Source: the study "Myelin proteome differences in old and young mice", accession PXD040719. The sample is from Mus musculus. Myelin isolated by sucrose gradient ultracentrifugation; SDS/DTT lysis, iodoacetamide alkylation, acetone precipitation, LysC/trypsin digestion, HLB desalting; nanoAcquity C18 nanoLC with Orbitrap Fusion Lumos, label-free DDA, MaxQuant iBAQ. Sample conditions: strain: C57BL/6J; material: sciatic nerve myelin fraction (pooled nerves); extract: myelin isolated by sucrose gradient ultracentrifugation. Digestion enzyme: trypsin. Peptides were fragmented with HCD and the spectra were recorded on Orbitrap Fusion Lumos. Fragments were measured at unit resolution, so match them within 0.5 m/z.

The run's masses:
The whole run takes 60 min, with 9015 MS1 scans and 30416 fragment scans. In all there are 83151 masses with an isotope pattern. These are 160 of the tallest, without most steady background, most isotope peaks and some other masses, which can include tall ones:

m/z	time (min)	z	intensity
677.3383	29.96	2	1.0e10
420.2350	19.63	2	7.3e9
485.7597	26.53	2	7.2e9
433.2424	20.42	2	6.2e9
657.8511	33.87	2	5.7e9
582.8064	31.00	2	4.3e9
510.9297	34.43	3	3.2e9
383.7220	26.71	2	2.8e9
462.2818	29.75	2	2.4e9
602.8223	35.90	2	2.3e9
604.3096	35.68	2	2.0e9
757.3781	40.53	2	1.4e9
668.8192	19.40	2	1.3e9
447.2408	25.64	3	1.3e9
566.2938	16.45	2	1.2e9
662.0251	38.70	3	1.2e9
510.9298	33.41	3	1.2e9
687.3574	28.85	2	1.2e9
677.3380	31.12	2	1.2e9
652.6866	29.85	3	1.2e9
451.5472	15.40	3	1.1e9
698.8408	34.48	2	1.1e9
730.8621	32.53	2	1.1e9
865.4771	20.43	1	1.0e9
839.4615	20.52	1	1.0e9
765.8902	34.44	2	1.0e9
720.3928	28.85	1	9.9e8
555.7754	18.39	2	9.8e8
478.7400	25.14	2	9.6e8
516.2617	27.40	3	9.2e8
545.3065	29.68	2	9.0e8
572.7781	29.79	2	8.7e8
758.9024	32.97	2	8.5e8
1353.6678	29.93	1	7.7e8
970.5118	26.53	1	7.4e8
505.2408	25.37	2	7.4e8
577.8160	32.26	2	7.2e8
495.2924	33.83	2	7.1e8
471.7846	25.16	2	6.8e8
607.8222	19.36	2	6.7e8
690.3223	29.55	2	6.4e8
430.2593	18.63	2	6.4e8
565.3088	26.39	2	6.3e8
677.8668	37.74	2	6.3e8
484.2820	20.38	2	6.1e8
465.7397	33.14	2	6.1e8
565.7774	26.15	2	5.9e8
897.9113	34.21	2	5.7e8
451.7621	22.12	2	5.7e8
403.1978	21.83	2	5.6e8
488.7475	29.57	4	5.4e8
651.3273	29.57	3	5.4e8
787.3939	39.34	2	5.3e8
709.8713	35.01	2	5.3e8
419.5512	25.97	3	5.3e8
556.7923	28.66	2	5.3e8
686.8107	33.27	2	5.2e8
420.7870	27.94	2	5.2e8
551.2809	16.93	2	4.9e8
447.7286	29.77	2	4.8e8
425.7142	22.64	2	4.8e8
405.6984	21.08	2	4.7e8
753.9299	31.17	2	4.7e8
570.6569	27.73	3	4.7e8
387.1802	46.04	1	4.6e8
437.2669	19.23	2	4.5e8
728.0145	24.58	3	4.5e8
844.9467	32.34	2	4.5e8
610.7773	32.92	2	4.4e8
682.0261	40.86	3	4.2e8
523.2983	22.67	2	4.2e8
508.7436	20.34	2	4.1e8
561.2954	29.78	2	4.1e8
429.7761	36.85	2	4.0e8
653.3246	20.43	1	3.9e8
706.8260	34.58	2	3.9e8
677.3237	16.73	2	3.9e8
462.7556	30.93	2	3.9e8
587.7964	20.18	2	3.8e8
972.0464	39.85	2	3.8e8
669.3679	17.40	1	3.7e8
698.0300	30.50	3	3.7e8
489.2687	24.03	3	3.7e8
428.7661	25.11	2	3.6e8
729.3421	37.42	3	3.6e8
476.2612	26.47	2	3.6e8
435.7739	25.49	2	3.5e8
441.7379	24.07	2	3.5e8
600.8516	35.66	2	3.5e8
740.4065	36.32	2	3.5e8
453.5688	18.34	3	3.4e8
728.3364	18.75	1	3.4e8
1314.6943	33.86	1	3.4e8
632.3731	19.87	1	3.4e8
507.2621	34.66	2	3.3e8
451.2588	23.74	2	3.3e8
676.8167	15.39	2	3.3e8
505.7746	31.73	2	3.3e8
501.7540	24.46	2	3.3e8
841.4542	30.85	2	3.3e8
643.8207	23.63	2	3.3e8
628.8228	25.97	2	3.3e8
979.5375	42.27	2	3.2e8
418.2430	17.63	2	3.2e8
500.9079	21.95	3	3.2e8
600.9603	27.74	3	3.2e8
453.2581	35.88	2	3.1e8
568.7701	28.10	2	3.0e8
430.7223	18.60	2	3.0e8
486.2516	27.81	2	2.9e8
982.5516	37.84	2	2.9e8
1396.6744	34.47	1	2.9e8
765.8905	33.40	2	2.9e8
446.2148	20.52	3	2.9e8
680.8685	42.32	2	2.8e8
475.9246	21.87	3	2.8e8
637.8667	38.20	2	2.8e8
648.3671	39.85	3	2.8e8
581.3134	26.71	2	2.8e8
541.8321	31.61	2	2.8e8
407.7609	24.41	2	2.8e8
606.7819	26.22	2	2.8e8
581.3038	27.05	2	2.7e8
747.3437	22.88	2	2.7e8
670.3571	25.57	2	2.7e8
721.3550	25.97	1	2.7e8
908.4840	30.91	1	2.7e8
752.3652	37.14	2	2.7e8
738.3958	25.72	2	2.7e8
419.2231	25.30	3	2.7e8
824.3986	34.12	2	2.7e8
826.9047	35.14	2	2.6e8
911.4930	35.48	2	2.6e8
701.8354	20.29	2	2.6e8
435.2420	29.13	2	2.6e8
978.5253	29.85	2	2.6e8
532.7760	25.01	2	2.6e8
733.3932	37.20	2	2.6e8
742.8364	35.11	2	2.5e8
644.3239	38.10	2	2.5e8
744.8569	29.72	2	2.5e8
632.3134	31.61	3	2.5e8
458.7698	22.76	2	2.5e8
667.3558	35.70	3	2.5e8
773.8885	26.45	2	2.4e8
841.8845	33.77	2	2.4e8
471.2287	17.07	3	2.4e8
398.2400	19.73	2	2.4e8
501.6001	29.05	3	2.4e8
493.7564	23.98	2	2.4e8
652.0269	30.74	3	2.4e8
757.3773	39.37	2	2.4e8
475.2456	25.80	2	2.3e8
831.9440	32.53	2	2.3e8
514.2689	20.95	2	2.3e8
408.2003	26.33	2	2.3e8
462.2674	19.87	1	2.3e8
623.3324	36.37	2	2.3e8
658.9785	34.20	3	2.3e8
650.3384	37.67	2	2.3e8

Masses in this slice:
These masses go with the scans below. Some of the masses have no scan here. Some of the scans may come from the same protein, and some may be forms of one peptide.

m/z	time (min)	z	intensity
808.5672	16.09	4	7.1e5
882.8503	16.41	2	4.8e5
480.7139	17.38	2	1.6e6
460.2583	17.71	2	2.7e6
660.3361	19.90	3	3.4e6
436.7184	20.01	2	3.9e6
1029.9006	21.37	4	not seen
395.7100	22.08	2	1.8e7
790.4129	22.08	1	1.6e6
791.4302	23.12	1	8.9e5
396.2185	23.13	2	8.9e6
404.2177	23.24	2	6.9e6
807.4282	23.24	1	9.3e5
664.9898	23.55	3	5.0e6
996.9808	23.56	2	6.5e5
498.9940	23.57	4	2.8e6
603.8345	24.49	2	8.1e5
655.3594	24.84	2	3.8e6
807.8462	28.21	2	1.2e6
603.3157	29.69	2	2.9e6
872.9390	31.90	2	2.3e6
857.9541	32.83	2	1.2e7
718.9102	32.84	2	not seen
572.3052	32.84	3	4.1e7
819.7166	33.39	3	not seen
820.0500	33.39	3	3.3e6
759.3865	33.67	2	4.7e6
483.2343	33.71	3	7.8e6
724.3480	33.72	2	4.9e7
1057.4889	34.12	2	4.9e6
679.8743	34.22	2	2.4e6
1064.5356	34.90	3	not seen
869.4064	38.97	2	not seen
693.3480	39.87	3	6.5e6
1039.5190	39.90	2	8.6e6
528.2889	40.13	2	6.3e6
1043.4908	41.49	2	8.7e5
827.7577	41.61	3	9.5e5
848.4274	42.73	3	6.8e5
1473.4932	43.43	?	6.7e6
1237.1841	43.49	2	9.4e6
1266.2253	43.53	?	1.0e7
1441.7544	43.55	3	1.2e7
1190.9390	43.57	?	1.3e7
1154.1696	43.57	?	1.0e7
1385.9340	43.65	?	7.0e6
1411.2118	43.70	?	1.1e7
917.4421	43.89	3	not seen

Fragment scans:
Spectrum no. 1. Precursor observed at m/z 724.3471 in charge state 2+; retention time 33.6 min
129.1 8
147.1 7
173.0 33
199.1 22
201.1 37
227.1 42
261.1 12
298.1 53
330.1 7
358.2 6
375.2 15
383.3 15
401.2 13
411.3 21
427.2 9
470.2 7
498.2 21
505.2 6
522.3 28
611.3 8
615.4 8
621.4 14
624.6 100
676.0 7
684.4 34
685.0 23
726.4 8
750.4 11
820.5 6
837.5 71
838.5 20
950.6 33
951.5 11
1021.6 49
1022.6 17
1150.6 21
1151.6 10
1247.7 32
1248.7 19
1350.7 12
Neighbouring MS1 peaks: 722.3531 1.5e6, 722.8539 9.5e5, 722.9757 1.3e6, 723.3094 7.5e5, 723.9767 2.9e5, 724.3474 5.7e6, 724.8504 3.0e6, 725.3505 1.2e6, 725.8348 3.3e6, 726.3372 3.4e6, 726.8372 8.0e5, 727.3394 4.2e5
Candidate: PCPEAISEVFNNK [99%]
Source protein: CD9 antigen (Cd9, P40240)
Assignments: 147.1 is y1, 261.1 is y2, 375.2 is y3, 522.3 is y4, 621.4 is y5, 750.4 is y6, 837.5 is y7, 950.6 is y8, 1021.6 is y9, 1150.6 is y10, 1247.7 is y11, 624.6 is y11 2+, 1350.7 is y12, 676.0 is y12 2+, 201.1 is b2, 298.1 is b3, 427.2 is b4, 498.2 is b5, 611.3 is b6, 129.1 is y1-H2O, 358.2 is y3-NH3, 505.2 is y4-NH3, 820.5 is y7-NH3, 615.4 is y11-H2O 2+, 173.0 is a2, 470.2 is a5, 838.5 is y7 isotope, 951.5 is y8 isotope, 1022.6 is y9 isotope, 1151.6 is y10 isotope, 1248.7 is y11 isotope

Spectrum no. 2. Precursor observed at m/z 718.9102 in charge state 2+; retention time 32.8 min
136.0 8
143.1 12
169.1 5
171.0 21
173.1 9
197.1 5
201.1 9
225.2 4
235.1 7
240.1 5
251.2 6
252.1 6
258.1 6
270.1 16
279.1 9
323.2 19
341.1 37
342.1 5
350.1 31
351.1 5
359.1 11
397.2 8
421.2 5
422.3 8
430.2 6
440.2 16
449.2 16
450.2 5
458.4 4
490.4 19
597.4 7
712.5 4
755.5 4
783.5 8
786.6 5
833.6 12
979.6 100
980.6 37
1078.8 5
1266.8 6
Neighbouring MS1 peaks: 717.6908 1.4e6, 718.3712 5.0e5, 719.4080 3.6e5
Candidate: AVSTVPVADSLHLK [99%]
Source protein: N(G),N(G)-dimethylarginine dimethylaminohydrolase 1 (Ddah1, Q9CWS0)
Assignments: 397.2 is y3, 597.4 is y5, 712.5 is y6, 783.5 is y7, 979.6 is y9, 490.4 is y9 2+, 1078.8 is y10, 1266.8 is y12, 171.0 is b2, 258.1 is b3, 359.1 is b4, 458.4 is b5, 240.1 is b3-H2O, 341.1 is b4-H2O, 440.2 is b5-H2O, 143.1 is a2, 430.2 is a5, 980.6 is y9 isotope

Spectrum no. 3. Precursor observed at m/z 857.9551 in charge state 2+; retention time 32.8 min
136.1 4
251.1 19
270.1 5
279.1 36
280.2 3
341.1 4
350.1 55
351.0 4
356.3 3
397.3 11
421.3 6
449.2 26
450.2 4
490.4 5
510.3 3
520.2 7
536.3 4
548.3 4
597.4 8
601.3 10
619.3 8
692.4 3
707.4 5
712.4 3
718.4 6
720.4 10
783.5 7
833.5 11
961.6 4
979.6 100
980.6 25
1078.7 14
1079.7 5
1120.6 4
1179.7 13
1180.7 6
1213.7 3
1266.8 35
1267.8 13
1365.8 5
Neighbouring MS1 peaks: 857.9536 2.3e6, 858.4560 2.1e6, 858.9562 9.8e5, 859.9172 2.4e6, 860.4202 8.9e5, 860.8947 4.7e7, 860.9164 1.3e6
Relative to scan 2, this peptide measures about 278.09 Da heavier. Shared peaks include that scan's y3, y5, y6, y7, y9, y9 2+, y10 and y12. Shifted by that mass: that scan's b2 to 449.2 (b4 here), b3 to 536.3 (b5 here).
Candidate: DYAVSTVPVADSLHLK [99%]
Source protein: N(G),N(G)-dimethylarginine dimethylaminohydrolase 1 (Ddah1, Q9CWS0)
Assignments: 397.3 is y3, 510.3 is y4, 597.4 is y5, 712.4 is y6, 783.5 is y7, 979.6 is y9, 490.4 is y9 2+, 1078.7 is y10, 1179.7 is y11, 1266.8 is y12, 1365.8 is y13, 279.1 is b2, 350.1 is b3, 449.2 is b4, 536.3 is b5, 833.5 is b8, 961.6 is y9-H2O, 619.3 is b6-H2O, 718.4 is b7-H2O, 251.1 is a2, 421.3 is a4, 136.1 is immonium Y, 351.0 is b3 isotope, 450.2 is b4 isotope, 980.6 is y9 isotope, 1079.7 is y10 isotope, 1180.7 is y11 isotope, 1267.8 is y12 isotope

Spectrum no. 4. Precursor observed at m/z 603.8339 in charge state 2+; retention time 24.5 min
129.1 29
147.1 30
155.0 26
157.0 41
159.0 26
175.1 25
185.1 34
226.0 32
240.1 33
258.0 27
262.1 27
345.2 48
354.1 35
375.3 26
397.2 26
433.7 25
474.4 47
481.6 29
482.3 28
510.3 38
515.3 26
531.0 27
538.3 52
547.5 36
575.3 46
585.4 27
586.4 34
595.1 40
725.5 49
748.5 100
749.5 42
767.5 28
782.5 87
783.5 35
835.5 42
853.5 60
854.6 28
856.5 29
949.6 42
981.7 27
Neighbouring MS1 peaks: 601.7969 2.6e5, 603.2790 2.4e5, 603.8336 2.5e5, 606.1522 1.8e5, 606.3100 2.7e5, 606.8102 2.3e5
Candidate: unassigned

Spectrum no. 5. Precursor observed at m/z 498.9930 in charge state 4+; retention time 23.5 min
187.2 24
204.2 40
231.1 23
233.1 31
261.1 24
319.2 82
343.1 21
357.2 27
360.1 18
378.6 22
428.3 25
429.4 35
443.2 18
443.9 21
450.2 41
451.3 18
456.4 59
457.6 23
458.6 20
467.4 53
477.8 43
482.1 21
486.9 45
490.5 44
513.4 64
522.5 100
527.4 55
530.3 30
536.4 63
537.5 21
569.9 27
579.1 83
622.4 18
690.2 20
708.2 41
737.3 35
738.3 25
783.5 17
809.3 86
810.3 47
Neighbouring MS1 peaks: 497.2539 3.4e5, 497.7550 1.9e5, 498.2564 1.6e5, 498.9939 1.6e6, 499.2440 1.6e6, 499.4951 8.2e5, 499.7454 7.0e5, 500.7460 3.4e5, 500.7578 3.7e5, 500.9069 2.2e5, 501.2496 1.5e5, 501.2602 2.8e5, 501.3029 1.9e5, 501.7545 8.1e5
Candidate: RAEVGKDESVITEEMN(deam)GK [98%]
Source protein: Band 4.1-like protein 2 (Epb41l2, O70318)
Assignments: 204.2 is y2, 319.2 is y3, 450.2 is y4, 579.1 is y5, 708.2 is y6, 809.3 is y7, 357.2 is b3, 456.4 is b4, 378.6 is b7 2+, 443.2 is b8 2+, 486.9 is b9 2+, 536.4 is b10 2+, 429.4 is b12 3+, 187.2 is y2-NH3, 690.2 is y6-H2O, 428.3 is a4, 513.4 is b5 or y14 3+, 810.3 is y7 isotope

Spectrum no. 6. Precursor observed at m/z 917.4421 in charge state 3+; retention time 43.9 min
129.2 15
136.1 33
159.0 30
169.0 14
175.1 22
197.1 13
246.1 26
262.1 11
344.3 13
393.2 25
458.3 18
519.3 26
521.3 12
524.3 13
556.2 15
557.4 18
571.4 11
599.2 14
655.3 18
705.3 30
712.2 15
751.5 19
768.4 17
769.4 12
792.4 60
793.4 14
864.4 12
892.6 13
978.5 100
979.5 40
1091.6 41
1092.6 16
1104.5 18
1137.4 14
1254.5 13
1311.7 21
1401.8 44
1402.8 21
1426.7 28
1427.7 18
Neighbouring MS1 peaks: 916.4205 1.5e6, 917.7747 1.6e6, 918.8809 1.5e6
Candidate: MNFYVLPVFNVDGYIWSWTQDR [99%]
Source protein: Mast cell carboxypeptidase A (Cpa3, P15089)
Assignments: 175.1 is y1, 519.3 is y4, 705.3 is y5, 792.4 is y6, 978.5 is y7, 1091.6 is y8, 1254.5 is y9, 1311.7 is y10, 1426.7 is y11, 246.1 is b2, 393.2 is b3, 197.1 is b3 2+, 556.2 is b4, 655.3 is b5, 768.4 is b6, 751.5 is b6-NH3, 136.1 is immonium Y, 159.0 is immonium W, 793.4 is y6 isotope, 979.5 is y7 isotope, 1092.6 is y8 isotope, 1427.7 is y11 isotope

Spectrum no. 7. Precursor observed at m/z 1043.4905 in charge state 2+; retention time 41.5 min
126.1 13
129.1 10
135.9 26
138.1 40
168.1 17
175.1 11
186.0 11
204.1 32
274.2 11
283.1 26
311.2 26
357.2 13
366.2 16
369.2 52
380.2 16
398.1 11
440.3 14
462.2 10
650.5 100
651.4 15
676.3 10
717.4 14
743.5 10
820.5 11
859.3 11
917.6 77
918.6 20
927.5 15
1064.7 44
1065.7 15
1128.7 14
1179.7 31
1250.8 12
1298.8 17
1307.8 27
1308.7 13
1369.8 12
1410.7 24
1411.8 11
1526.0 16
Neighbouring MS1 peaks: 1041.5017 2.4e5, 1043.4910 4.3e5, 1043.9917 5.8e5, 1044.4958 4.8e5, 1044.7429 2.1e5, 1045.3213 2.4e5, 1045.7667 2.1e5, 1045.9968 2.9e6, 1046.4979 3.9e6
Candidate: YFSYDCGADFPGIPLAPPR [99%]
Source protein: Laminin subunit beta-2 (Lamb2, Q61292)
Assignments: 175.1 is y1, 369.2 is y3, 440.3 is y4, 650.5 is y6, 820.5 is y8, 917.6 is y9, 1064.7 is y10, 1179.7 is y11, 1250.8 is y12, 1307.8 is y13, 1410.7 is y14, 1526.0 is y15, 311.2 is b2, 398.1 is b3, 676.3 is b5, 380.2 is b3-H2O, 283.1 is a2, 651.4 is y6 isotope, 918.6 is y9 isotope, 1065.7 is y10 isotope, 1308.7 is y13 isotope, 1411.8 is y14 isotope

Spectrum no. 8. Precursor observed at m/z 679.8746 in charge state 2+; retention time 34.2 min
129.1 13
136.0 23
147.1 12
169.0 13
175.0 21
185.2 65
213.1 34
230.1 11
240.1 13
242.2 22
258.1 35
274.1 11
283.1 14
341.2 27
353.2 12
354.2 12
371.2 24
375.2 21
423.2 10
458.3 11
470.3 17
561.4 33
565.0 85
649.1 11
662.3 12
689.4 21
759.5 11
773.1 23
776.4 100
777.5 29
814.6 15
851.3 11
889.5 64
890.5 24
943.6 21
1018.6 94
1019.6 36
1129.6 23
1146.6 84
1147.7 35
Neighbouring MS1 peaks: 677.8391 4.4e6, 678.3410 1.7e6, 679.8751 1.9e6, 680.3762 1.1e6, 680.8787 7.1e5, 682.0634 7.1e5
Candidate: VLQELSQWTVR [99%]
Source protein: Ciliary neurotrophic factor (Cntf, P51642)
Assignments: 274.1 is y2, 375.2 is y3, 561.4 is y4, 689.4 is y5, 776.4 is y6, 889.5 is y7, 1018.6 is y8, 1146.6 is y9, 213.1 is b2, 341.2 is b3, 470.3 is b4, 759.5 is y6-NH3, 1129.6 is y9-NH3, 185.2 is a2, 777.5 is y6 isotope, 890.5 is y7 isotope, 1019.6 is y8 isotope, 1147.7 is y9 isotope

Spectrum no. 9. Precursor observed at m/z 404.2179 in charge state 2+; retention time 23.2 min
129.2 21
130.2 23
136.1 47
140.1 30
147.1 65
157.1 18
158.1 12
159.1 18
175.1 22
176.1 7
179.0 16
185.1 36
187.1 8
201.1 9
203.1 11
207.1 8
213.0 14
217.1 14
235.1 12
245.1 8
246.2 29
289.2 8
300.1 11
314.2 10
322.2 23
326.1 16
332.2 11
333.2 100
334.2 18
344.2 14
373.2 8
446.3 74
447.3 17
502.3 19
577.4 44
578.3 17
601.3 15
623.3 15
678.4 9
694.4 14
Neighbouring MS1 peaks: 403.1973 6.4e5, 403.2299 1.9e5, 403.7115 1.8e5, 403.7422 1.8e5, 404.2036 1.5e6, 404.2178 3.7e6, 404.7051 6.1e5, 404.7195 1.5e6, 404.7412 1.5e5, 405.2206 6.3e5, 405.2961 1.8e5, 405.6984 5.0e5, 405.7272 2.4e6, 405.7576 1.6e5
Candidate: ETMLSVK [99%]
Source protein: Mast cell carboxypeptidase A (Cpa3, P15089)
Assignments: 147.1 is y1, 246.2 is y2, 333.2 is y3, 446.3 is y4, 577.4 is y5, 289.2 is y5 2+, 678.4 is y6, 129.2 is y1-H2O, 213.0 is b2-H2O, 344.2 is b3-H2O, 203.1 is a2, 447.3 is y4 isotope, 578.3 is y5 isotope

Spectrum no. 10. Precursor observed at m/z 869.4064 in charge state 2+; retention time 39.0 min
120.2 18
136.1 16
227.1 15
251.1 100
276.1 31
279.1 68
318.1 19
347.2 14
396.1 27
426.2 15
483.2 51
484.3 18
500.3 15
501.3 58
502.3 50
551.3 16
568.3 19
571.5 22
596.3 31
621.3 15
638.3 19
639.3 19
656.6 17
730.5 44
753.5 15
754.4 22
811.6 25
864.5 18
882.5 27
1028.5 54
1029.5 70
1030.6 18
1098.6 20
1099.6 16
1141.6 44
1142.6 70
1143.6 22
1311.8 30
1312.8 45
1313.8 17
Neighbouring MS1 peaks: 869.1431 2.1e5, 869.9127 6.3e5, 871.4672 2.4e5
Candidate: DYFGLLFQDHPEQ(deam)K [95%]
Source protein: Band 4.1-like protein 2 (Epb41l2, O70318)
Assignments: 276.1 is y2, 639.3 is y5, 754.4 is y6, 882.5 is y7, 1029.5 is y8, 1142.6 is y9, 1312.8 is y11, 730.5 is y12 2+, 279.1 is b2, 426.2 is b3, 483.2 is b4, 596.3 is b5, 1099.6 is b9, 621.3 is y5-H2O, 864.5 is y7-H2O, 251.1 is a2, 568.3 is a5, 120.2 is immonium F, 136.1 is immonium Y, 1030.6 is y8 isotope, 1143.6 is y9 isotope, 1313.8 is y11 isotope

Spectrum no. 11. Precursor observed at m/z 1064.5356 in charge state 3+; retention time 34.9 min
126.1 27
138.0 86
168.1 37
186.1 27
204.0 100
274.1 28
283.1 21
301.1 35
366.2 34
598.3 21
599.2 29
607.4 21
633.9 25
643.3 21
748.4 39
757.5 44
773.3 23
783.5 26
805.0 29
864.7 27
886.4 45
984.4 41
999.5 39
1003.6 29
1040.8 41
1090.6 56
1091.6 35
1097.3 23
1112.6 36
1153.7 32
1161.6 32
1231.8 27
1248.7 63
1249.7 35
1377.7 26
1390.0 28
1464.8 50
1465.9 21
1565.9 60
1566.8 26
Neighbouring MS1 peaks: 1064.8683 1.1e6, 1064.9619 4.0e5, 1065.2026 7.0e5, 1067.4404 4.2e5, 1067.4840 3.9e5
Candidate: IDGGAGGDSGVLLTAQTITSESASTTTTTHITK [90%]
Source protein: Band 4.1-like protein 2 (Epb41l2, O70318)
Assignments: 599.2 is y5, 1003.6 is y9, 1090.6 is y10, 1161.6 is y11, 1248.7 is y12, 1377.7 is y13, 1464.8 is y14, 1565.9 is y15, 1040.8 is y20 2+, 1097.3 is y21 2+, 1153.7 is y22 2+, 1231.8 is y24 2+, 1390.0 is y28 2+, 643.3 is b8, 886.4 is b11, 999.5 is b12, 1112.6 is b13, 607.4 is b14 2+, 757.5 is b17 2+, 864.7 is b19 2+, 748.4 is b17-H2O 2+, 805.0 is b18-H2O 2+, 783.5 is y7-H2O or y15 2+, 1091.6 is y10 isotope, 1249.7 is y12 isotope, 1465.9 is y14 isotope, 1566.8 is y15 isotope

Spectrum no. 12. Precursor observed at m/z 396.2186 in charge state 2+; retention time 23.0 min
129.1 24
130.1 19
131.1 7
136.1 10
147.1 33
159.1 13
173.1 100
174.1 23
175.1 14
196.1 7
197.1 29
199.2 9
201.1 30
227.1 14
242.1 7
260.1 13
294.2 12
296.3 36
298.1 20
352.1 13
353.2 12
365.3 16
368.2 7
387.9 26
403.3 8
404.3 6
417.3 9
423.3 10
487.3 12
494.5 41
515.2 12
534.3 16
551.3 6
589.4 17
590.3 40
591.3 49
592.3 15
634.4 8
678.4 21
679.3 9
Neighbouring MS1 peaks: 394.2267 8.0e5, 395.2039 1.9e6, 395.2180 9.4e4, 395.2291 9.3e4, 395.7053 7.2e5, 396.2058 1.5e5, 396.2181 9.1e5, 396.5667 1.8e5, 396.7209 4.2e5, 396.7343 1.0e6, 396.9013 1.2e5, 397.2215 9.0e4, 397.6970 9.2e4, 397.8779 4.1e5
Candidate: ISPEAFK [85%]
Assignments: 147.1 is y1, 294.2 is y2, 365.3 is y3, 591.3 is y5, 296.3 is y5 2+, 678.4 is y6, 201.1 is b2, 298.1 is b3, 129.1 is y1-H2O, 173.1 is a2, 592.3 is y5 isotope, 679.3 is y6 isotope

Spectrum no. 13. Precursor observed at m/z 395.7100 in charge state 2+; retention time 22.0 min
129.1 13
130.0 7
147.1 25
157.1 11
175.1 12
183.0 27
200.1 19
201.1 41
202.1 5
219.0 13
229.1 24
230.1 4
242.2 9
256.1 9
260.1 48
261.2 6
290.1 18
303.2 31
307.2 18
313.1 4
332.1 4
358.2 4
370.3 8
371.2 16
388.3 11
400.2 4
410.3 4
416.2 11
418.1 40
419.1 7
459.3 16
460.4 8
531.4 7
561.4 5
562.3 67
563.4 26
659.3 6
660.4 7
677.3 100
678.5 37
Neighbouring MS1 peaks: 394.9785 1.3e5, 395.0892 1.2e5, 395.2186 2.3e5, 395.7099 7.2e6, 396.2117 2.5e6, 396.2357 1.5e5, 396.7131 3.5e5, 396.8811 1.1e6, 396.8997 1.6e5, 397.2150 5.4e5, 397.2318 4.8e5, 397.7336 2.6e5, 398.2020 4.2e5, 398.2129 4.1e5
Candidate: LDCAQLK [99%]
Source protein: 2',3'-cyclic-nucleotide 3'-phosphodiesterase (Cnp, P16330)
Assignments: 147.1 is y1, 260.1 is y2, 388.3 is y3, 459.3 is y4, 562.3 is y5, 677.3 is y6, 229.1 is b2, 332.1 is b3, 531.4 is b5, 129.1 is y1-H2O, 242.2 is y2-H2O, 370.3 is y3-H2O, 371.2 is y3-NH3, 659.3 is y6-H2O, 660.4 is y6-NH3, 201.1 is a2, 563.4 is y5 isotope, 678.5 is y6 isotope

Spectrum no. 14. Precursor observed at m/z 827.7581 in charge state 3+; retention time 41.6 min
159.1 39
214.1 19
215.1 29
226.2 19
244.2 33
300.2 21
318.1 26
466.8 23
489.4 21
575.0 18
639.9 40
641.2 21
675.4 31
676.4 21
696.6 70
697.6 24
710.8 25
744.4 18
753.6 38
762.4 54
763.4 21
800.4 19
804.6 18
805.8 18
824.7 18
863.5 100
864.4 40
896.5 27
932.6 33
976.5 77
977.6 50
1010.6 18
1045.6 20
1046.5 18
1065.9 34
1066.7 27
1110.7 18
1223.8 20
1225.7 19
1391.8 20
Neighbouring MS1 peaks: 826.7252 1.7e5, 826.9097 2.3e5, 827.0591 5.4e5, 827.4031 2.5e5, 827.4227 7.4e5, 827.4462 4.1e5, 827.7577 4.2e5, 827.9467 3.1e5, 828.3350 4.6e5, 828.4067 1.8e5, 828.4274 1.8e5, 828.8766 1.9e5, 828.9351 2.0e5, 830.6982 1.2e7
Candidate: IPQSHIQQICENILTSGENLSR via the M+1 peak [99%]
Source protein: Glutathione S-transferase LANCL1 (Lancl1, O89112)
Assignments: 489.4 is y4, 675.4 is y6, 762.4 is y7, 863.5 is y8, 976.5 is y9, 804.6 is b7, 932.6 is b8, 466.8 is b8 2+, 1045.6 is b9, 575.0 is b10 2+, 1391.8 is b12, 696.6 is b12 2+, 244.2 is y2-H2O, 800.4 is b14-H2O 2+, 763.4 is y7 isotope, 864.4 is y8 isotope, 977.6 is y9 isotope

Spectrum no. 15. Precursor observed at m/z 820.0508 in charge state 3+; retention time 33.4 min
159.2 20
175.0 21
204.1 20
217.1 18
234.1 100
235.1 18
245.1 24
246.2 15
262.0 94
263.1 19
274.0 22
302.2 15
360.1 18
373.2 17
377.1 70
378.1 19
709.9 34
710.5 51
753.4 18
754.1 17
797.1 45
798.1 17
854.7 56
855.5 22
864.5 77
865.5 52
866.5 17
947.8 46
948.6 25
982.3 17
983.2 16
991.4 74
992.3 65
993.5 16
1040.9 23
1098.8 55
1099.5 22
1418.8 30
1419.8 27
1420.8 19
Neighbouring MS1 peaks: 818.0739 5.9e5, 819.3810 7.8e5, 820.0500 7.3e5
Candidate: NFDVSWDSSPNTNKPCLNVYR via the M+2 peak [90%]
Source protein: Mast cell carboxypeptidase A (Cpa3, P15089)
Assignments: 175.0 is y1, 864.5 is y7, 1418.8 is y12, 709.9 is y12 2+, 753.4 is y13 2+, 854.7 is y15 2+, 947.8 is y16 2+, 991.4 is y17 2+, 1040.9 is y18 2+, 262.0 is b2, 377.1 is b3, 245.1 is b2-NH3, 360.1 is b3-NH3, 234.1 is a2, 797.1 is y14 2+ or b14 2+, 159.2 is immonium W, 378.1 is b3 isotope, 865.5 is y7 isotope, 1419.8 is y12 isotope

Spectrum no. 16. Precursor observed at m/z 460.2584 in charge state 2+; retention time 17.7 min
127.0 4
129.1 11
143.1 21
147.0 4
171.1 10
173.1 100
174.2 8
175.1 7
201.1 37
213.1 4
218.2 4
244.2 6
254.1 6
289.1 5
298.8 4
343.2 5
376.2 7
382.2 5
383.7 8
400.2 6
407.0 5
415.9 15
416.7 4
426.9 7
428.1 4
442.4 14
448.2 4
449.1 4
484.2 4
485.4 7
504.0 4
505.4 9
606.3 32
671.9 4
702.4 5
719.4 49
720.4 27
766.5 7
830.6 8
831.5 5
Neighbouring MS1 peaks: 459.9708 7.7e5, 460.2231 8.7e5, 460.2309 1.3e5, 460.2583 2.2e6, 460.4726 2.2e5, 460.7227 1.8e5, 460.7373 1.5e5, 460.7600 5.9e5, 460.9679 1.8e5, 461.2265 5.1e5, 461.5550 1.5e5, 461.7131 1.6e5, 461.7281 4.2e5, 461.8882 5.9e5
Candidate: TVLTESAAK [99%]
Source protein: Neurofilament light polypeptide (Nefl, P08551)
Assignments: 147.0 is y1, 218.2 is y2, 289.1 is y3, 376.2 is y4, 505.4 is y5, 606.3 is y6, 719.4 is y7, 201.1 is b2, 129.1 is y1-H2O, 173.1 is a2, 720.4 is y7 isotope

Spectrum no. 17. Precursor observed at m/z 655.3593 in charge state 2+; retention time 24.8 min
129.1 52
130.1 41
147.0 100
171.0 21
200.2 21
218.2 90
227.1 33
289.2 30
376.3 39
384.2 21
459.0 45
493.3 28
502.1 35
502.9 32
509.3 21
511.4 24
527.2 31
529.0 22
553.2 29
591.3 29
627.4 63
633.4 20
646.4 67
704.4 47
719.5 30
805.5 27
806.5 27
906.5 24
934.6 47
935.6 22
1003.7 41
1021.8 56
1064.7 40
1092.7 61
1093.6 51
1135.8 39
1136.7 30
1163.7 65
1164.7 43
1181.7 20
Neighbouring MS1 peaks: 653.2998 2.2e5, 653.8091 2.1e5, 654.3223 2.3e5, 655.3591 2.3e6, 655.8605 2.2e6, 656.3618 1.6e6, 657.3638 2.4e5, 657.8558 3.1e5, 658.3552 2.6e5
Against scan 16, the neutral mass is about 390.20 Da heavier. Shared peaks include that scan's y2, y3, y4 and y7. Shifted by that mass: that scan's b2 to 591.3 (b5 here).
Candidate: SRFTVLTESAAK [99%]
Source protein: Neurofilament light polypeptide (Nefl, P08551)
Assignments: 218.2 is y2, 289.2 is y3, 376.3 is y4, 719.5 is y7, 591.3 is b5, 704.4 is b6, 805.5 is b7, 934.6 is b8, 511.4 is b9 2+, 1092.7 is b10, 1163.7 is b11, 129.1 is y1-H2O, 200.2 is y2-H2O, 227.1 is b2-NH3, 1003.7 is b9-H2O, 906.5 is a8, 646.4 is parent-H2O 2+, 935.6 is b8 isotope, 1093.6 is b10 isotope, 1164.7 is b11 isotope

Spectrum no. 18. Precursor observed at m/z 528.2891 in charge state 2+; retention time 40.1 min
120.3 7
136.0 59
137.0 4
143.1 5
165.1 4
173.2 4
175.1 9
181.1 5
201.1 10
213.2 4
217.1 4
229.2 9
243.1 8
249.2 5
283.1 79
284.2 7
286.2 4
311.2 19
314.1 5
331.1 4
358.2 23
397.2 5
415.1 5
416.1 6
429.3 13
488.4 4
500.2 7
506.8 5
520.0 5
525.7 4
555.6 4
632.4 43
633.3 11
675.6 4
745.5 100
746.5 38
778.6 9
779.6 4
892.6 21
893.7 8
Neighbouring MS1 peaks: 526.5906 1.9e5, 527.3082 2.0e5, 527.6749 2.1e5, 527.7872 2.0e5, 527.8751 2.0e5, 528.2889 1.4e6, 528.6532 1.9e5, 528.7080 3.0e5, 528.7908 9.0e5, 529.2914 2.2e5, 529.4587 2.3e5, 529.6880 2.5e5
Candidate: YFLCLQLR [95%]
Source protein: Band 4.1-like protein 2 (Epb41l2, O70318)
Assignments: 175.1 is y1, 416.1 is y3, 632.4 is y5, 745.5 is y6, 892.6 is y7, 311.2 is b2, 283.1 is a2, 633.3 is y5 isotope, 746.5 is y6 isotope, 893.7 is y7 isotope

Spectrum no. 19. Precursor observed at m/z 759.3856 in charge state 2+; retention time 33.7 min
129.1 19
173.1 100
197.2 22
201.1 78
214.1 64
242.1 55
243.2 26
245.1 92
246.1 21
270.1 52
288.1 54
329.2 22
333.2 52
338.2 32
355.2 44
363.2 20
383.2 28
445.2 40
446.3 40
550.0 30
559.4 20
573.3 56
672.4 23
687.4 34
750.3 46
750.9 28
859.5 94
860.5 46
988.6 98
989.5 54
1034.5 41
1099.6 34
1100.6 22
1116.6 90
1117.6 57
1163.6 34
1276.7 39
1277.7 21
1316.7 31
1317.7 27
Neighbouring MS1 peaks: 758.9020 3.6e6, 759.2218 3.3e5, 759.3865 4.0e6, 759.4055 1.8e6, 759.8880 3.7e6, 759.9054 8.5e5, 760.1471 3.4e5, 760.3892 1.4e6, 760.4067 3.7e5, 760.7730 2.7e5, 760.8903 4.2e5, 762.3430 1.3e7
Candidate: QLLESFQVKPCPE [99%]
Source protein: CD9 antigen (Cd9, P40240)
Assignments: 245.1 is y2, 445.2 is y4, 573.3 is y5, 672.4 is y6, 1034.5 is y9, 1163.6 is y10, 1276.7 is y11, 242.1 is b2, 355.2 is b3, 338.2 is b3-NH3, 214.1 is a2, 750.3 is parent-H2O 2+, 1277.7 is y11 isotope

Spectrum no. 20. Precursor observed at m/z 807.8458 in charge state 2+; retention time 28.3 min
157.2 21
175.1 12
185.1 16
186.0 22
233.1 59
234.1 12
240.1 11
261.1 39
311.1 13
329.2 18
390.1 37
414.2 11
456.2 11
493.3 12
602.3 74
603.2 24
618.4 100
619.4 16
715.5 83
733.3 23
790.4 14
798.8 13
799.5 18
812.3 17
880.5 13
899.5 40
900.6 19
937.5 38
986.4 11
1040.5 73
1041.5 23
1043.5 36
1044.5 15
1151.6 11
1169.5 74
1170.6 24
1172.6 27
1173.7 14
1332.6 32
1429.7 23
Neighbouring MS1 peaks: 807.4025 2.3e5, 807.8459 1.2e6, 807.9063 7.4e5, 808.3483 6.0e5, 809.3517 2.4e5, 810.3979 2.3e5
Candidate: ANPYECGFDPTSSAR [99%]
Source protein: NADH-ubiquinone oxidoreductase chain 3 (mt-Nd3, P03899)
Assignments: 175.1 is y1, 618.4 is y6, 733.3 is y7, 880.5 is y8, 937.5 is y9, 1040.5 is y10, 1169.5 is y11, 1332.6 is y12, 1429.7 is y13, 715.5 is y13 2+, 186.0 is b2, 157.2 is y1-H2O, 1151.6 is y11-H2O, 798.8 is parent-H2O 2+, 619.4 is y6 isotope, 1041.5 is y10 isotope, 1170.6 is y11 isotope

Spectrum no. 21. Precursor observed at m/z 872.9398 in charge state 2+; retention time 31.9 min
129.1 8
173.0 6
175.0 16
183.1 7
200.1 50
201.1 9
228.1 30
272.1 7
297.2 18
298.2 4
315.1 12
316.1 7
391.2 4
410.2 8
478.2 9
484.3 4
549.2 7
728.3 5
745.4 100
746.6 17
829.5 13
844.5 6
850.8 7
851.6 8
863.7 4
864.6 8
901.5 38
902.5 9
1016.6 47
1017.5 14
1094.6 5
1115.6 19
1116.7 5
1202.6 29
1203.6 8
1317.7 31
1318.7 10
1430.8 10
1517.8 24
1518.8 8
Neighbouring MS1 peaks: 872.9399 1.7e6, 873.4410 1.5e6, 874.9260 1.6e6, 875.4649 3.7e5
Candidate: NISLDSVDGVPVASTDR [99%]
Source protein: Ciliary neurotrophic factor (Cntf, P51642)
Assignments: 175.0 is y1, 391.2 is y3, 478.2 is y4, 549.2 is y5, 745.4 is y7, 901.5 is y9, 1016.6 is y10, 1115.6 is y11, 1202.6 is y12, 1317.7 is y13, 1430.8 is y14, 1517.8 is y15, 228.1 is b2, 315.1 is b3, 272.1 is y2-H2O, 728.3 is y7-NH3, 297.2 is b3-H2O, 410.2 is b4-H2O, 200.1 is a2, 746.6 is y7 isotope, 902.5 is y9 isotope, 1017.5 is y10 isotope, 1116.7 is y11 isotope, 1203.6 is y12 isotope, 1318.7 is y13 isotope, 1518.8 is y15 isotope

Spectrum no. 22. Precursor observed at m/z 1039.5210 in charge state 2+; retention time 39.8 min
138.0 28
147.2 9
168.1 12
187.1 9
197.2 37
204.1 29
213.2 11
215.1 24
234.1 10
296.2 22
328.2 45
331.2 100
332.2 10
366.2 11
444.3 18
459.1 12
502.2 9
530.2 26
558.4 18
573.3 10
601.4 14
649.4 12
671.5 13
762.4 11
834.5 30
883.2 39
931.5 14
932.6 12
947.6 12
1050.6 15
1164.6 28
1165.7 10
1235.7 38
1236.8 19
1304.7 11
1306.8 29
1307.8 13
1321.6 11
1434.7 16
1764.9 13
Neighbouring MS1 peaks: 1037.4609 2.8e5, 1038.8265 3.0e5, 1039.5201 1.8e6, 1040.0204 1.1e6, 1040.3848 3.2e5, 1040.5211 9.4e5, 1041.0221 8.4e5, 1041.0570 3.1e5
Candidate: LTVPDDMAANCIYLNIPSK [99%]
Source protein: N(G),N(G)-dimethylarginine dimethylaminohydrolase 1 (Ddah1, Q9CWS0)
Assignments: 147.2 is y1, 234.1 is y2, 331.2 is y3, 444.3 is y4, 558.4 is y5, 671.5 is y6, 834.5 is y7, 947.6 is y8, 1050.6 is y9, 1164.6 is y10, 1235.7 is y11, 1306.8 is y12, 1764.9 is y16, 883.2 is y16 2+, 215.1 is b2, 197.2 is b2-H2O, 296.2 is b3-H2O, 187.1 is a2, 1165.7 is y10 isotope, 1236.8 is y11 isotope, 1307.8 is y12 isotope

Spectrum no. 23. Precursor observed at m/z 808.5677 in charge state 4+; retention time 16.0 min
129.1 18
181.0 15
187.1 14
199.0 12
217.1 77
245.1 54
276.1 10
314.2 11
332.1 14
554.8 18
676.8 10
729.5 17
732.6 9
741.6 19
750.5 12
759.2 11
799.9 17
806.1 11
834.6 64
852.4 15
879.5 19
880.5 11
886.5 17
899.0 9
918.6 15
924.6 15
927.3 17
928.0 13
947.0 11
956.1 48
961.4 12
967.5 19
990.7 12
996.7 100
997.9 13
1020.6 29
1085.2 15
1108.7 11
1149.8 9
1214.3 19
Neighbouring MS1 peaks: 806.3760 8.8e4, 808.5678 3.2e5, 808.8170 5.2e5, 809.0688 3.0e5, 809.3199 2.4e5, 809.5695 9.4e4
Candidate: DESEDTKEEEEGGEGEEEDTKESEEEEK [99%]
Source protein: Neurofilament light polypeptide (Nefl, P08551)
Assignments: 276.1 is y2, 750.5 is y6, 879.5 is y7, 1108.7 is y9, 554.8 is y9 2+, 676.8 is y11 2+, 741.6 is y12 2+, 806.1 is y13 2+, 834.6 is y14 2+, 899.0 is y15 2+, 927.3 is y16 2+, 956.1 is y17 2+, 1020.6 is y18 2+, 1085.2 is y19 2+, 1149.8 is y20 2+, 1214.3 is y21 2+, 852.4 is y22 3+, 924.6 is y24 3+, 967.5 is y25 3+, 996.7 is y26 3+, 245.1 is b2, 332.1 is b3, 129.1 is y1-H2O, 947.0 is y17-H2O 2+, 314.2 is b3-H2O, 217.1 is a2, 918.6 is y16-H2O 2+ or y24-H2O 3+, 880.5 is y7 isotope

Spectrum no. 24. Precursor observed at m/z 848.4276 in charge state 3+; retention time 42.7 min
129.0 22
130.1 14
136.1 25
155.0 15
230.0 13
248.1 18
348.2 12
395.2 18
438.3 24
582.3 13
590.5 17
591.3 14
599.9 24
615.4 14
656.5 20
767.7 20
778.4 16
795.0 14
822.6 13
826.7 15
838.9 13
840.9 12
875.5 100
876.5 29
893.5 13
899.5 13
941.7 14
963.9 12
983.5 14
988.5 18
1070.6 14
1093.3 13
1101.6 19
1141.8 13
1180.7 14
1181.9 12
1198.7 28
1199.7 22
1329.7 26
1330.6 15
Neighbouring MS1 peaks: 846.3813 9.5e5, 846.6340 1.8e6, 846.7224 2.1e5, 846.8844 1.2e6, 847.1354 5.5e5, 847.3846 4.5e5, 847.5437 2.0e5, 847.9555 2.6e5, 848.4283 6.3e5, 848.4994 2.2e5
Candidate: AYITFHSYSQMLLIPYGYTFK [99%]
Source protein: Mast cell carboxypeptidase A (Cpa3, P15089)
Assignments: 395.2 is y3, 615.4 is y5, 778.4 is y6, 875.5 is y7, 438.3 is y7 2+, 988.5 is y8, 1101.6 is y9, 348.2 is b3, 983.5 is b8, 1070.6 is b9, 1198.7 is b10, 599.9 is b10 2+, 1329.7 is b11, 1180.7 is b10-H2O, 656.5 is b11-H2O 2+, 136.1 is immonium Y, 876.5 is y7 isotope, 1181.9 is b10-H2O isotope, 1199.7 is b10 isotope, 1330.6 is b11 isotope

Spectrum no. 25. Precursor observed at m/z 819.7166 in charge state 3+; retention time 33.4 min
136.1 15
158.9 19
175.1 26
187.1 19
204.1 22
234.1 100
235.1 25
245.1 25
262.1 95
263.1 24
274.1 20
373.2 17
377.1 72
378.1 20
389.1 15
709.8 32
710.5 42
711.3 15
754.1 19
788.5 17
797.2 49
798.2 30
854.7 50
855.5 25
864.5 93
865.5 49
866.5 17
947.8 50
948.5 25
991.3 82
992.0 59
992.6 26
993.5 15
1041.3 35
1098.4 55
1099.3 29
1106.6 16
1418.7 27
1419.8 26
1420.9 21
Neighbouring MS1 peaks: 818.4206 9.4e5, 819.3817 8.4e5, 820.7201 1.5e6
Candidate: NFDVSWDSSPNTNKPCLNVYR via the M+1 peak [90%]
Source protein: Mast cell carboxypeptidase A (Cpa3, P15089)
Assignments: 175.1 is y1, 864.5 is y7, 992.6 is y8, 1106.6 is y9, 1418.7 is y12, 709.8 is y12 2+, 854.7 is y15 2+, 947.8 is y16 2+, 991.3 is y17 2+, 1098.4 is y19 2+, 262.1 is b2, 377.1 is b3, 245.1 is b2-NH3, 234.1 is a2, 797.2 is y14 2+ or b14 2+, 136.1 is immonium Y, 158.9 is immonium W, 378.1 is b3 isotope, 865.5 is y7 isotope, 993.5 is y8 isotope, 1419.8 is y12 isotope

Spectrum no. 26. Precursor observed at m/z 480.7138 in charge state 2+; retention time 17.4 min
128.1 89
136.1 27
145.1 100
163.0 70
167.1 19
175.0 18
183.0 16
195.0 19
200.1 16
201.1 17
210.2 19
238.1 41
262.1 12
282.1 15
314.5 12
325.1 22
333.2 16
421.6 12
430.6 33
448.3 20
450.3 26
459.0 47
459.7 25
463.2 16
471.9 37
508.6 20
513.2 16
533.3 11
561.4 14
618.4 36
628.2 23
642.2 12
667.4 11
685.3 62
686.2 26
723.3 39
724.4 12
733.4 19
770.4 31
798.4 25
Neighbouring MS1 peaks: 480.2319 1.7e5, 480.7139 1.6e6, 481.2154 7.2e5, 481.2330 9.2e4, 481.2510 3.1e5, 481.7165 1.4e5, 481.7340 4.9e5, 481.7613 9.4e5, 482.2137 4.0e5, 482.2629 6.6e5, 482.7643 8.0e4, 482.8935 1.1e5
Candidate: no peptide assigned

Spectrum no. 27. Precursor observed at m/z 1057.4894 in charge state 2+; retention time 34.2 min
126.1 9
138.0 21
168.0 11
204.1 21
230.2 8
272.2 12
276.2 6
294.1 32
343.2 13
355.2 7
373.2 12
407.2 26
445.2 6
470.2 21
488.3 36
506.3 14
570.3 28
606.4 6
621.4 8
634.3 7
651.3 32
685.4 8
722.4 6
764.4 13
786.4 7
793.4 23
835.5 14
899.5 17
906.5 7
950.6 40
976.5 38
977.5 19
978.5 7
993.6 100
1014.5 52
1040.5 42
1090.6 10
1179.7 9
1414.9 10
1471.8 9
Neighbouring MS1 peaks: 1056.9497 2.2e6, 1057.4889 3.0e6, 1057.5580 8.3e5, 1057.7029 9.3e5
Candidate: SFCSM(ox)AGPNLIAIGSSESAQK [70%]
Source protein: N(G),N(G)-dimethylarginine dimethylaminohydrolase 1 (Ddah1, Q9CWS0), if the peptide is right
Assignments: 793.4 is y8, 906.5 is y9, 1090.6 is y11, 1414.9 is y14, 1471.8 is y15, 407.2 is b4-H2O

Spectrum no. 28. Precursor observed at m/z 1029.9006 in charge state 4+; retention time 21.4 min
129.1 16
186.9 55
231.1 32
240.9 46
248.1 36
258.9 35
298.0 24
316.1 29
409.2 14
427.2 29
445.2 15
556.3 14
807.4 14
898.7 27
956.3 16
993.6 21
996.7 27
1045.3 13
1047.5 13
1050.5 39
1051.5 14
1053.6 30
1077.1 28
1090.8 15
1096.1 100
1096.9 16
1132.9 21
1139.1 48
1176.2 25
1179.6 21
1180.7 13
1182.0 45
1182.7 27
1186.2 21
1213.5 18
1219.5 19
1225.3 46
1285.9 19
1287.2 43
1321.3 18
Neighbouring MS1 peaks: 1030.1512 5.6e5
Candidate: EEGEEEEGAEEEEAAKDESEDTKEEEEGGEGEEEDTK [90%]
Source protein: Neurofilament light polypeptide (Nefl, P08551)
Assignments: 248.1 is y2, 807.4 is y7, 993.6 is y9, 1050.5 is y10, 1179.6 is y11, 898.7 is y16 2+, 1186.2 is y21 2+, 1285.9 is y23 2+, 1321.3 is y24 2+, 1077.1 is y29 3+, 1096.1 is y30 3+, 1139.1 is y31 3+, 1182.0 is y32 3+, 1225.3 is y33 3+, 1287.2 is y35 3+, 258.9 is b2, 316.1 is b3, 445.2 is b4, 129.1 is y1-H2O, 298.0 is b3-H2O, 427.2 is b4-H2O, 556.3 is b5-H2O, 231.1 is a2, 1051.5 is y10 isotope, 1180.7 is y11 isotope

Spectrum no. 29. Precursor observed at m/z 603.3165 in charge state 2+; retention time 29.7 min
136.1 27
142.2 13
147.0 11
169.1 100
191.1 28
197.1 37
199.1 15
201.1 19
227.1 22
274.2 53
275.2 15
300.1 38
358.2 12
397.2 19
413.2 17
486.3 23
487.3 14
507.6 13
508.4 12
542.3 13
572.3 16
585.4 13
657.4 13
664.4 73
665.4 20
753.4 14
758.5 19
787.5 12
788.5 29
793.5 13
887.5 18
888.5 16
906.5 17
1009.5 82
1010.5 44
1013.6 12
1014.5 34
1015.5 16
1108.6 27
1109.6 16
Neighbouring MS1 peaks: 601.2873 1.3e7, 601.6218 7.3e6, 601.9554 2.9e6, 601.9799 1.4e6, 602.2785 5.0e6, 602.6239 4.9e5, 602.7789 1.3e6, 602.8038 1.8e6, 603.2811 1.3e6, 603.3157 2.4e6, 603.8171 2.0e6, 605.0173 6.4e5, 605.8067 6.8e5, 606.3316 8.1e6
Candidate: PVCLEPGISYK [99%]
Source protein: Laminin subunit beta-2 (Lamb2, Q61292)
Assignments: 147.0 is y1, 397.2 is y3, 664.4 is y6, 793.5 is y7, 906.5 is y8, 1009.5 is y9, 1108.6 is y10, 197.1 is b2, 300.1 is b3, 413.2 is b4, 542.3 is b5, 169.1 is a2, 136.1 is immonium Y, 665.4 is y6 isotope, 1010.5 is y9 isotope, 1109.6 is y10 isotope

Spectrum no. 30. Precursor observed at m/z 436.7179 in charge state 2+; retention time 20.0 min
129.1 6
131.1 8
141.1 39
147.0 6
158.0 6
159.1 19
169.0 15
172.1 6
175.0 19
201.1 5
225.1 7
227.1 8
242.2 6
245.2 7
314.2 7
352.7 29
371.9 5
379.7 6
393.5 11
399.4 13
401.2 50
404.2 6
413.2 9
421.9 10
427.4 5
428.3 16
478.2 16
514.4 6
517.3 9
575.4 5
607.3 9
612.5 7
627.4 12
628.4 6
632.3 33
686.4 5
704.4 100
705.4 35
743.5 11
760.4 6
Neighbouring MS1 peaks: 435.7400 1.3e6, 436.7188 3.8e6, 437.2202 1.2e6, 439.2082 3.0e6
Candidate: APPESLCR [99%]
Source protein: N(G),N(G)-dimethylarginine dimethylaminohydrolase 1 (Ddah1, Q9CWS0)
Assignments: 175.0 is y1, 478.2 is y4, 607.3 is y5, 704.4 is y6, 352.7 is y6 2+, 401.2 is y7 2+, 169.0 is b2, 158.0 is y1-NH3, 686.4 is y6-H2O, 141.1 is a2, 705.4 is y6 isotope

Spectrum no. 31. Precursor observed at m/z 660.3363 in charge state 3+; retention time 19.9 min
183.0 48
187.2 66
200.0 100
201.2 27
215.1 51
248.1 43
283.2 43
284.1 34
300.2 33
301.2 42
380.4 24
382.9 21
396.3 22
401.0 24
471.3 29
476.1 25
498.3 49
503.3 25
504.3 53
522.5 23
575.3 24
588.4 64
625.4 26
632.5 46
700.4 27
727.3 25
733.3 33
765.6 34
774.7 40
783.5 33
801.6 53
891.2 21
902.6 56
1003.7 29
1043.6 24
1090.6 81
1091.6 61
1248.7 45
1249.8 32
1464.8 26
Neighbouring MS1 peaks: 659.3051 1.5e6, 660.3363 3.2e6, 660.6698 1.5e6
Compared with scan 11, this peptide measures about 1212.60 Da lighter. The peaks in common include that scan's y9, y10, y12 and y14. Shifted by that mass, divided by the ion's charge: that scan's y28 2+ to 783.5 (y15 2+ here).
Candidate: AQTITSESASTTTTTHITK [99%]
Source protein: Band 4.1-like protein 2 (Epb41l2, O70318)
Assignments: 248.1 is y2, 498.3 is y4, 300.2 is y5 2+, 700.4 is y6, 801.6 is y7, 902.6 is y8, 1003.7 is y9, 1090.6 is y10, 1248.7 is y12, 1464.8 is y14, 733.3 is y14 2+, 783.5 is y15 2+, 200.0 is b2, 301.2 is b3, 283.2 is b3-H2O, 396.3 is b4-H2O, 1091.6 is y10 isotope, 1249.8 is y12 isotope

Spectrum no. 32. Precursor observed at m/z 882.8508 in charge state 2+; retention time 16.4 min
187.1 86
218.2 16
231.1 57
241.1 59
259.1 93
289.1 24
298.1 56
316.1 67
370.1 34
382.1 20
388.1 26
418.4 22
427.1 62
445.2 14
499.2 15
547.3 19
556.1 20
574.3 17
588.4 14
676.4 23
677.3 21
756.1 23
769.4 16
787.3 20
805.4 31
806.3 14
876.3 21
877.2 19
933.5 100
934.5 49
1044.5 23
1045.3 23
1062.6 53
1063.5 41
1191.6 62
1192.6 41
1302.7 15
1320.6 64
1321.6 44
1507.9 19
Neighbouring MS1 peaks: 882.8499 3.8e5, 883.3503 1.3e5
Relative to scan 28, this peptide measures about 2351.89 Da lighter. Recurring here: scan 28's b2, b3 and b4.
Candidate: EEGEEEEGAEEEEAAK [99%]
Source protein: Neurofilament light polypeptide (Nefl, P08551)
Assignments: 218.2 is y2, 289.1 is y3, 418.4 is y4, 547.3 is y5, 676.4 is y6, 805.4 is y7, 876.3 is y8, 933.5 is y9, 1062.6 is y10, 1191.6 is y11, 1320.6 is y12, 259.1 is b2, 316.1 is b3, 445.2 is b4, 574.3 is b5, 1044.5 is y10-H2O, 1302.7 is y12-H2O, 241.1 is b2-H2O, 298.1 is b3-H2O, 427.1 is b4-H2O, 231.1 is a2, 806.3 is y7 isotope, 934.5 is y9 isotope, 1063.5 is y10 isotope, 1192.6 is y11 isotope, 1321.6 is y12 isotope

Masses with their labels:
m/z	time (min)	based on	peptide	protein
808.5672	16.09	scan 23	DESEDTKEEEEGGEGEEEDTKESEEEEK	Nefl
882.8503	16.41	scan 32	EEGEEEEGAEEEEAAK	Nefl
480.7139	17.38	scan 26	unknown	-
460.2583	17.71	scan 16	TVLTESAAK	Nefl
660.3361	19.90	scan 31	AQTITSESASTTTTTHITK	Epb41l2
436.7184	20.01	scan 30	APPESLCR	Ddah1
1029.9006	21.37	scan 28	EEGEEEEGAEEEEAAKDESEDTKEEEEGGEGEEEDTK	Nefl
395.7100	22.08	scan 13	LDCAQLK	Cnp
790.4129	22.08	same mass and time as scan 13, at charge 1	LDCAQLK	Cnp
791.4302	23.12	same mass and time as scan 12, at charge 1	ISPEAFK	-
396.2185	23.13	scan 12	ISPEAFK	-
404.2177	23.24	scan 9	ETMLSVK	Cpa3
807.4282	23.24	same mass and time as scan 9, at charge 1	ETMLSVK	Cpa3
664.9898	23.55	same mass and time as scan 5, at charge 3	RAEVGKDESVITEEMN(deam)GK	Epb41l2
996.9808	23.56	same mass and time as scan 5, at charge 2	RAEVGKDESVITEEMN(deam)GK	Epb41l2
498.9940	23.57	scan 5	RAEVGKDESVITEEMN(deam)GK	Epb41l2
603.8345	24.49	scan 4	unknown	-
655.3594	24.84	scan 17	SRFTVLTESAAK	Nefl
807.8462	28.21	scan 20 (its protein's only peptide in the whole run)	ANPYECGFDPTSSAR	mt-Nd3 (rests on one peptide)
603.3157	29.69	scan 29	PVCLEPGISYK	Lamb2
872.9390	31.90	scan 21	NISLDSVDGVPVASTDR	Cntf
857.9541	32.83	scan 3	DYAVSTVPVADSLHLK	Ddah1
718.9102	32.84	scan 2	AVSTVPVADSLHLK	Ddah1
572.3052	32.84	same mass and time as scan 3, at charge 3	DYAVSTVPVADSLHLK	Ddah1
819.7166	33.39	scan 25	NFDVSWDSSPNTNKPCLNVYR via the M+1 peak	Cpa3
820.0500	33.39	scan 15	NFDVSWDSSPNTNKPCLNVYR via the M+2 peak	Cpa3
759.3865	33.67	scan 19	QLLESFQVKPCPE	Cd9
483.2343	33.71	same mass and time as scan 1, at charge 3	PCPEAISEVFNNK	Cd9
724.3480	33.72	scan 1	PCPEAISEVFNNK	Cd9
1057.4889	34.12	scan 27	SFCSM(ox)AGPNLIAIGSSESAQK (uncertain)	Ddah1, if the peptide is right
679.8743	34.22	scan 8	VLQELSQWTVR	Cntf
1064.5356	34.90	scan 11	IDGGAGGDSGVLLTAQTITSESASTTTTTHITK	Epb41l2
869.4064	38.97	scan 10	DYFGLLFQDHPEQ(deam)K	Epb41l2
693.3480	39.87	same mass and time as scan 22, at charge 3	LTVPDDMAANCIYLNIPSK	Ddah1
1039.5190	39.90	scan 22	LTVPDDMAANCIYLNIPSK	Ddah1
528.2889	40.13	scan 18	YFLCLQLR	Epb41l2
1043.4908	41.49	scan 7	YFSYDCGADFPGIPLAPPR	Lamb2
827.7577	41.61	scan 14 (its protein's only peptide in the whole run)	IPQSHIQQICENILTSGENLSR via the M+1 peak	Lancl1 (rests on one peptide)
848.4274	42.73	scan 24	AYITFHSYSQMLLIPYGYTFK	Cpa3
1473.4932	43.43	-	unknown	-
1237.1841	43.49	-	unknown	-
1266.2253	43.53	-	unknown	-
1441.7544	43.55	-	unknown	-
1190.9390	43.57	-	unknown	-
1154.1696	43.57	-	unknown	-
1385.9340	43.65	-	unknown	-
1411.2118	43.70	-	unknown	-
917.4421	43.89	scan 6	MNFYVLPVFNVDGYIWSWTQDR	Cpa3

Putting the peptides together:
- Scans 1 and 19: 2 peptides of CD9 antigen (Cd9, P40240). These scans cover residues 169-190 of its 226 residues.
- Scans 2, 3, 22 and 30: 4 peptides of N(G),N(G)-dimethylarginine dimethylaminohydrolase 1 (Ddah1, Q9CWS0). These scans cover residues 20-27, 160-175 and 212-230 of its 285 residues. Scan 27 may belong here too.
- Scans 5, 10, 11, 18 and 31: 5 peptides of Band 4.1-like protein 2 (Epb41l2, O70318). These scans cover residues 250-263, 304-311, 678-695 and 894-926 of its 988 residues.
- Scans 6, 9, 15, 24 and 25: 4 peptides of Mast cell carboxypeptidase A (Cpa3, P15089). These scans cover residues 210-231, 253-273, 299-319 and 400-406 of its 417 residues.
- Scans 7 and 29: 2 peptides of Laminin subunit beta-2 (Lamb2, Q61292). These scans cover residues 180-198 and 683-693 of its 1799 residues.
- Scans 8 and 21: 2 peptides of Ciliary neurotrophic factor (Cntf, P51642). These scans cover residues 47-63 and 161-171 of its 198 residues.
- Scans 16, 17, 23, 28 and 32: 5 peptides of Neurofilament light polypeptide (Nefl, P08551). These scans cover residues 283-294 and 485-528 of its 543 residues.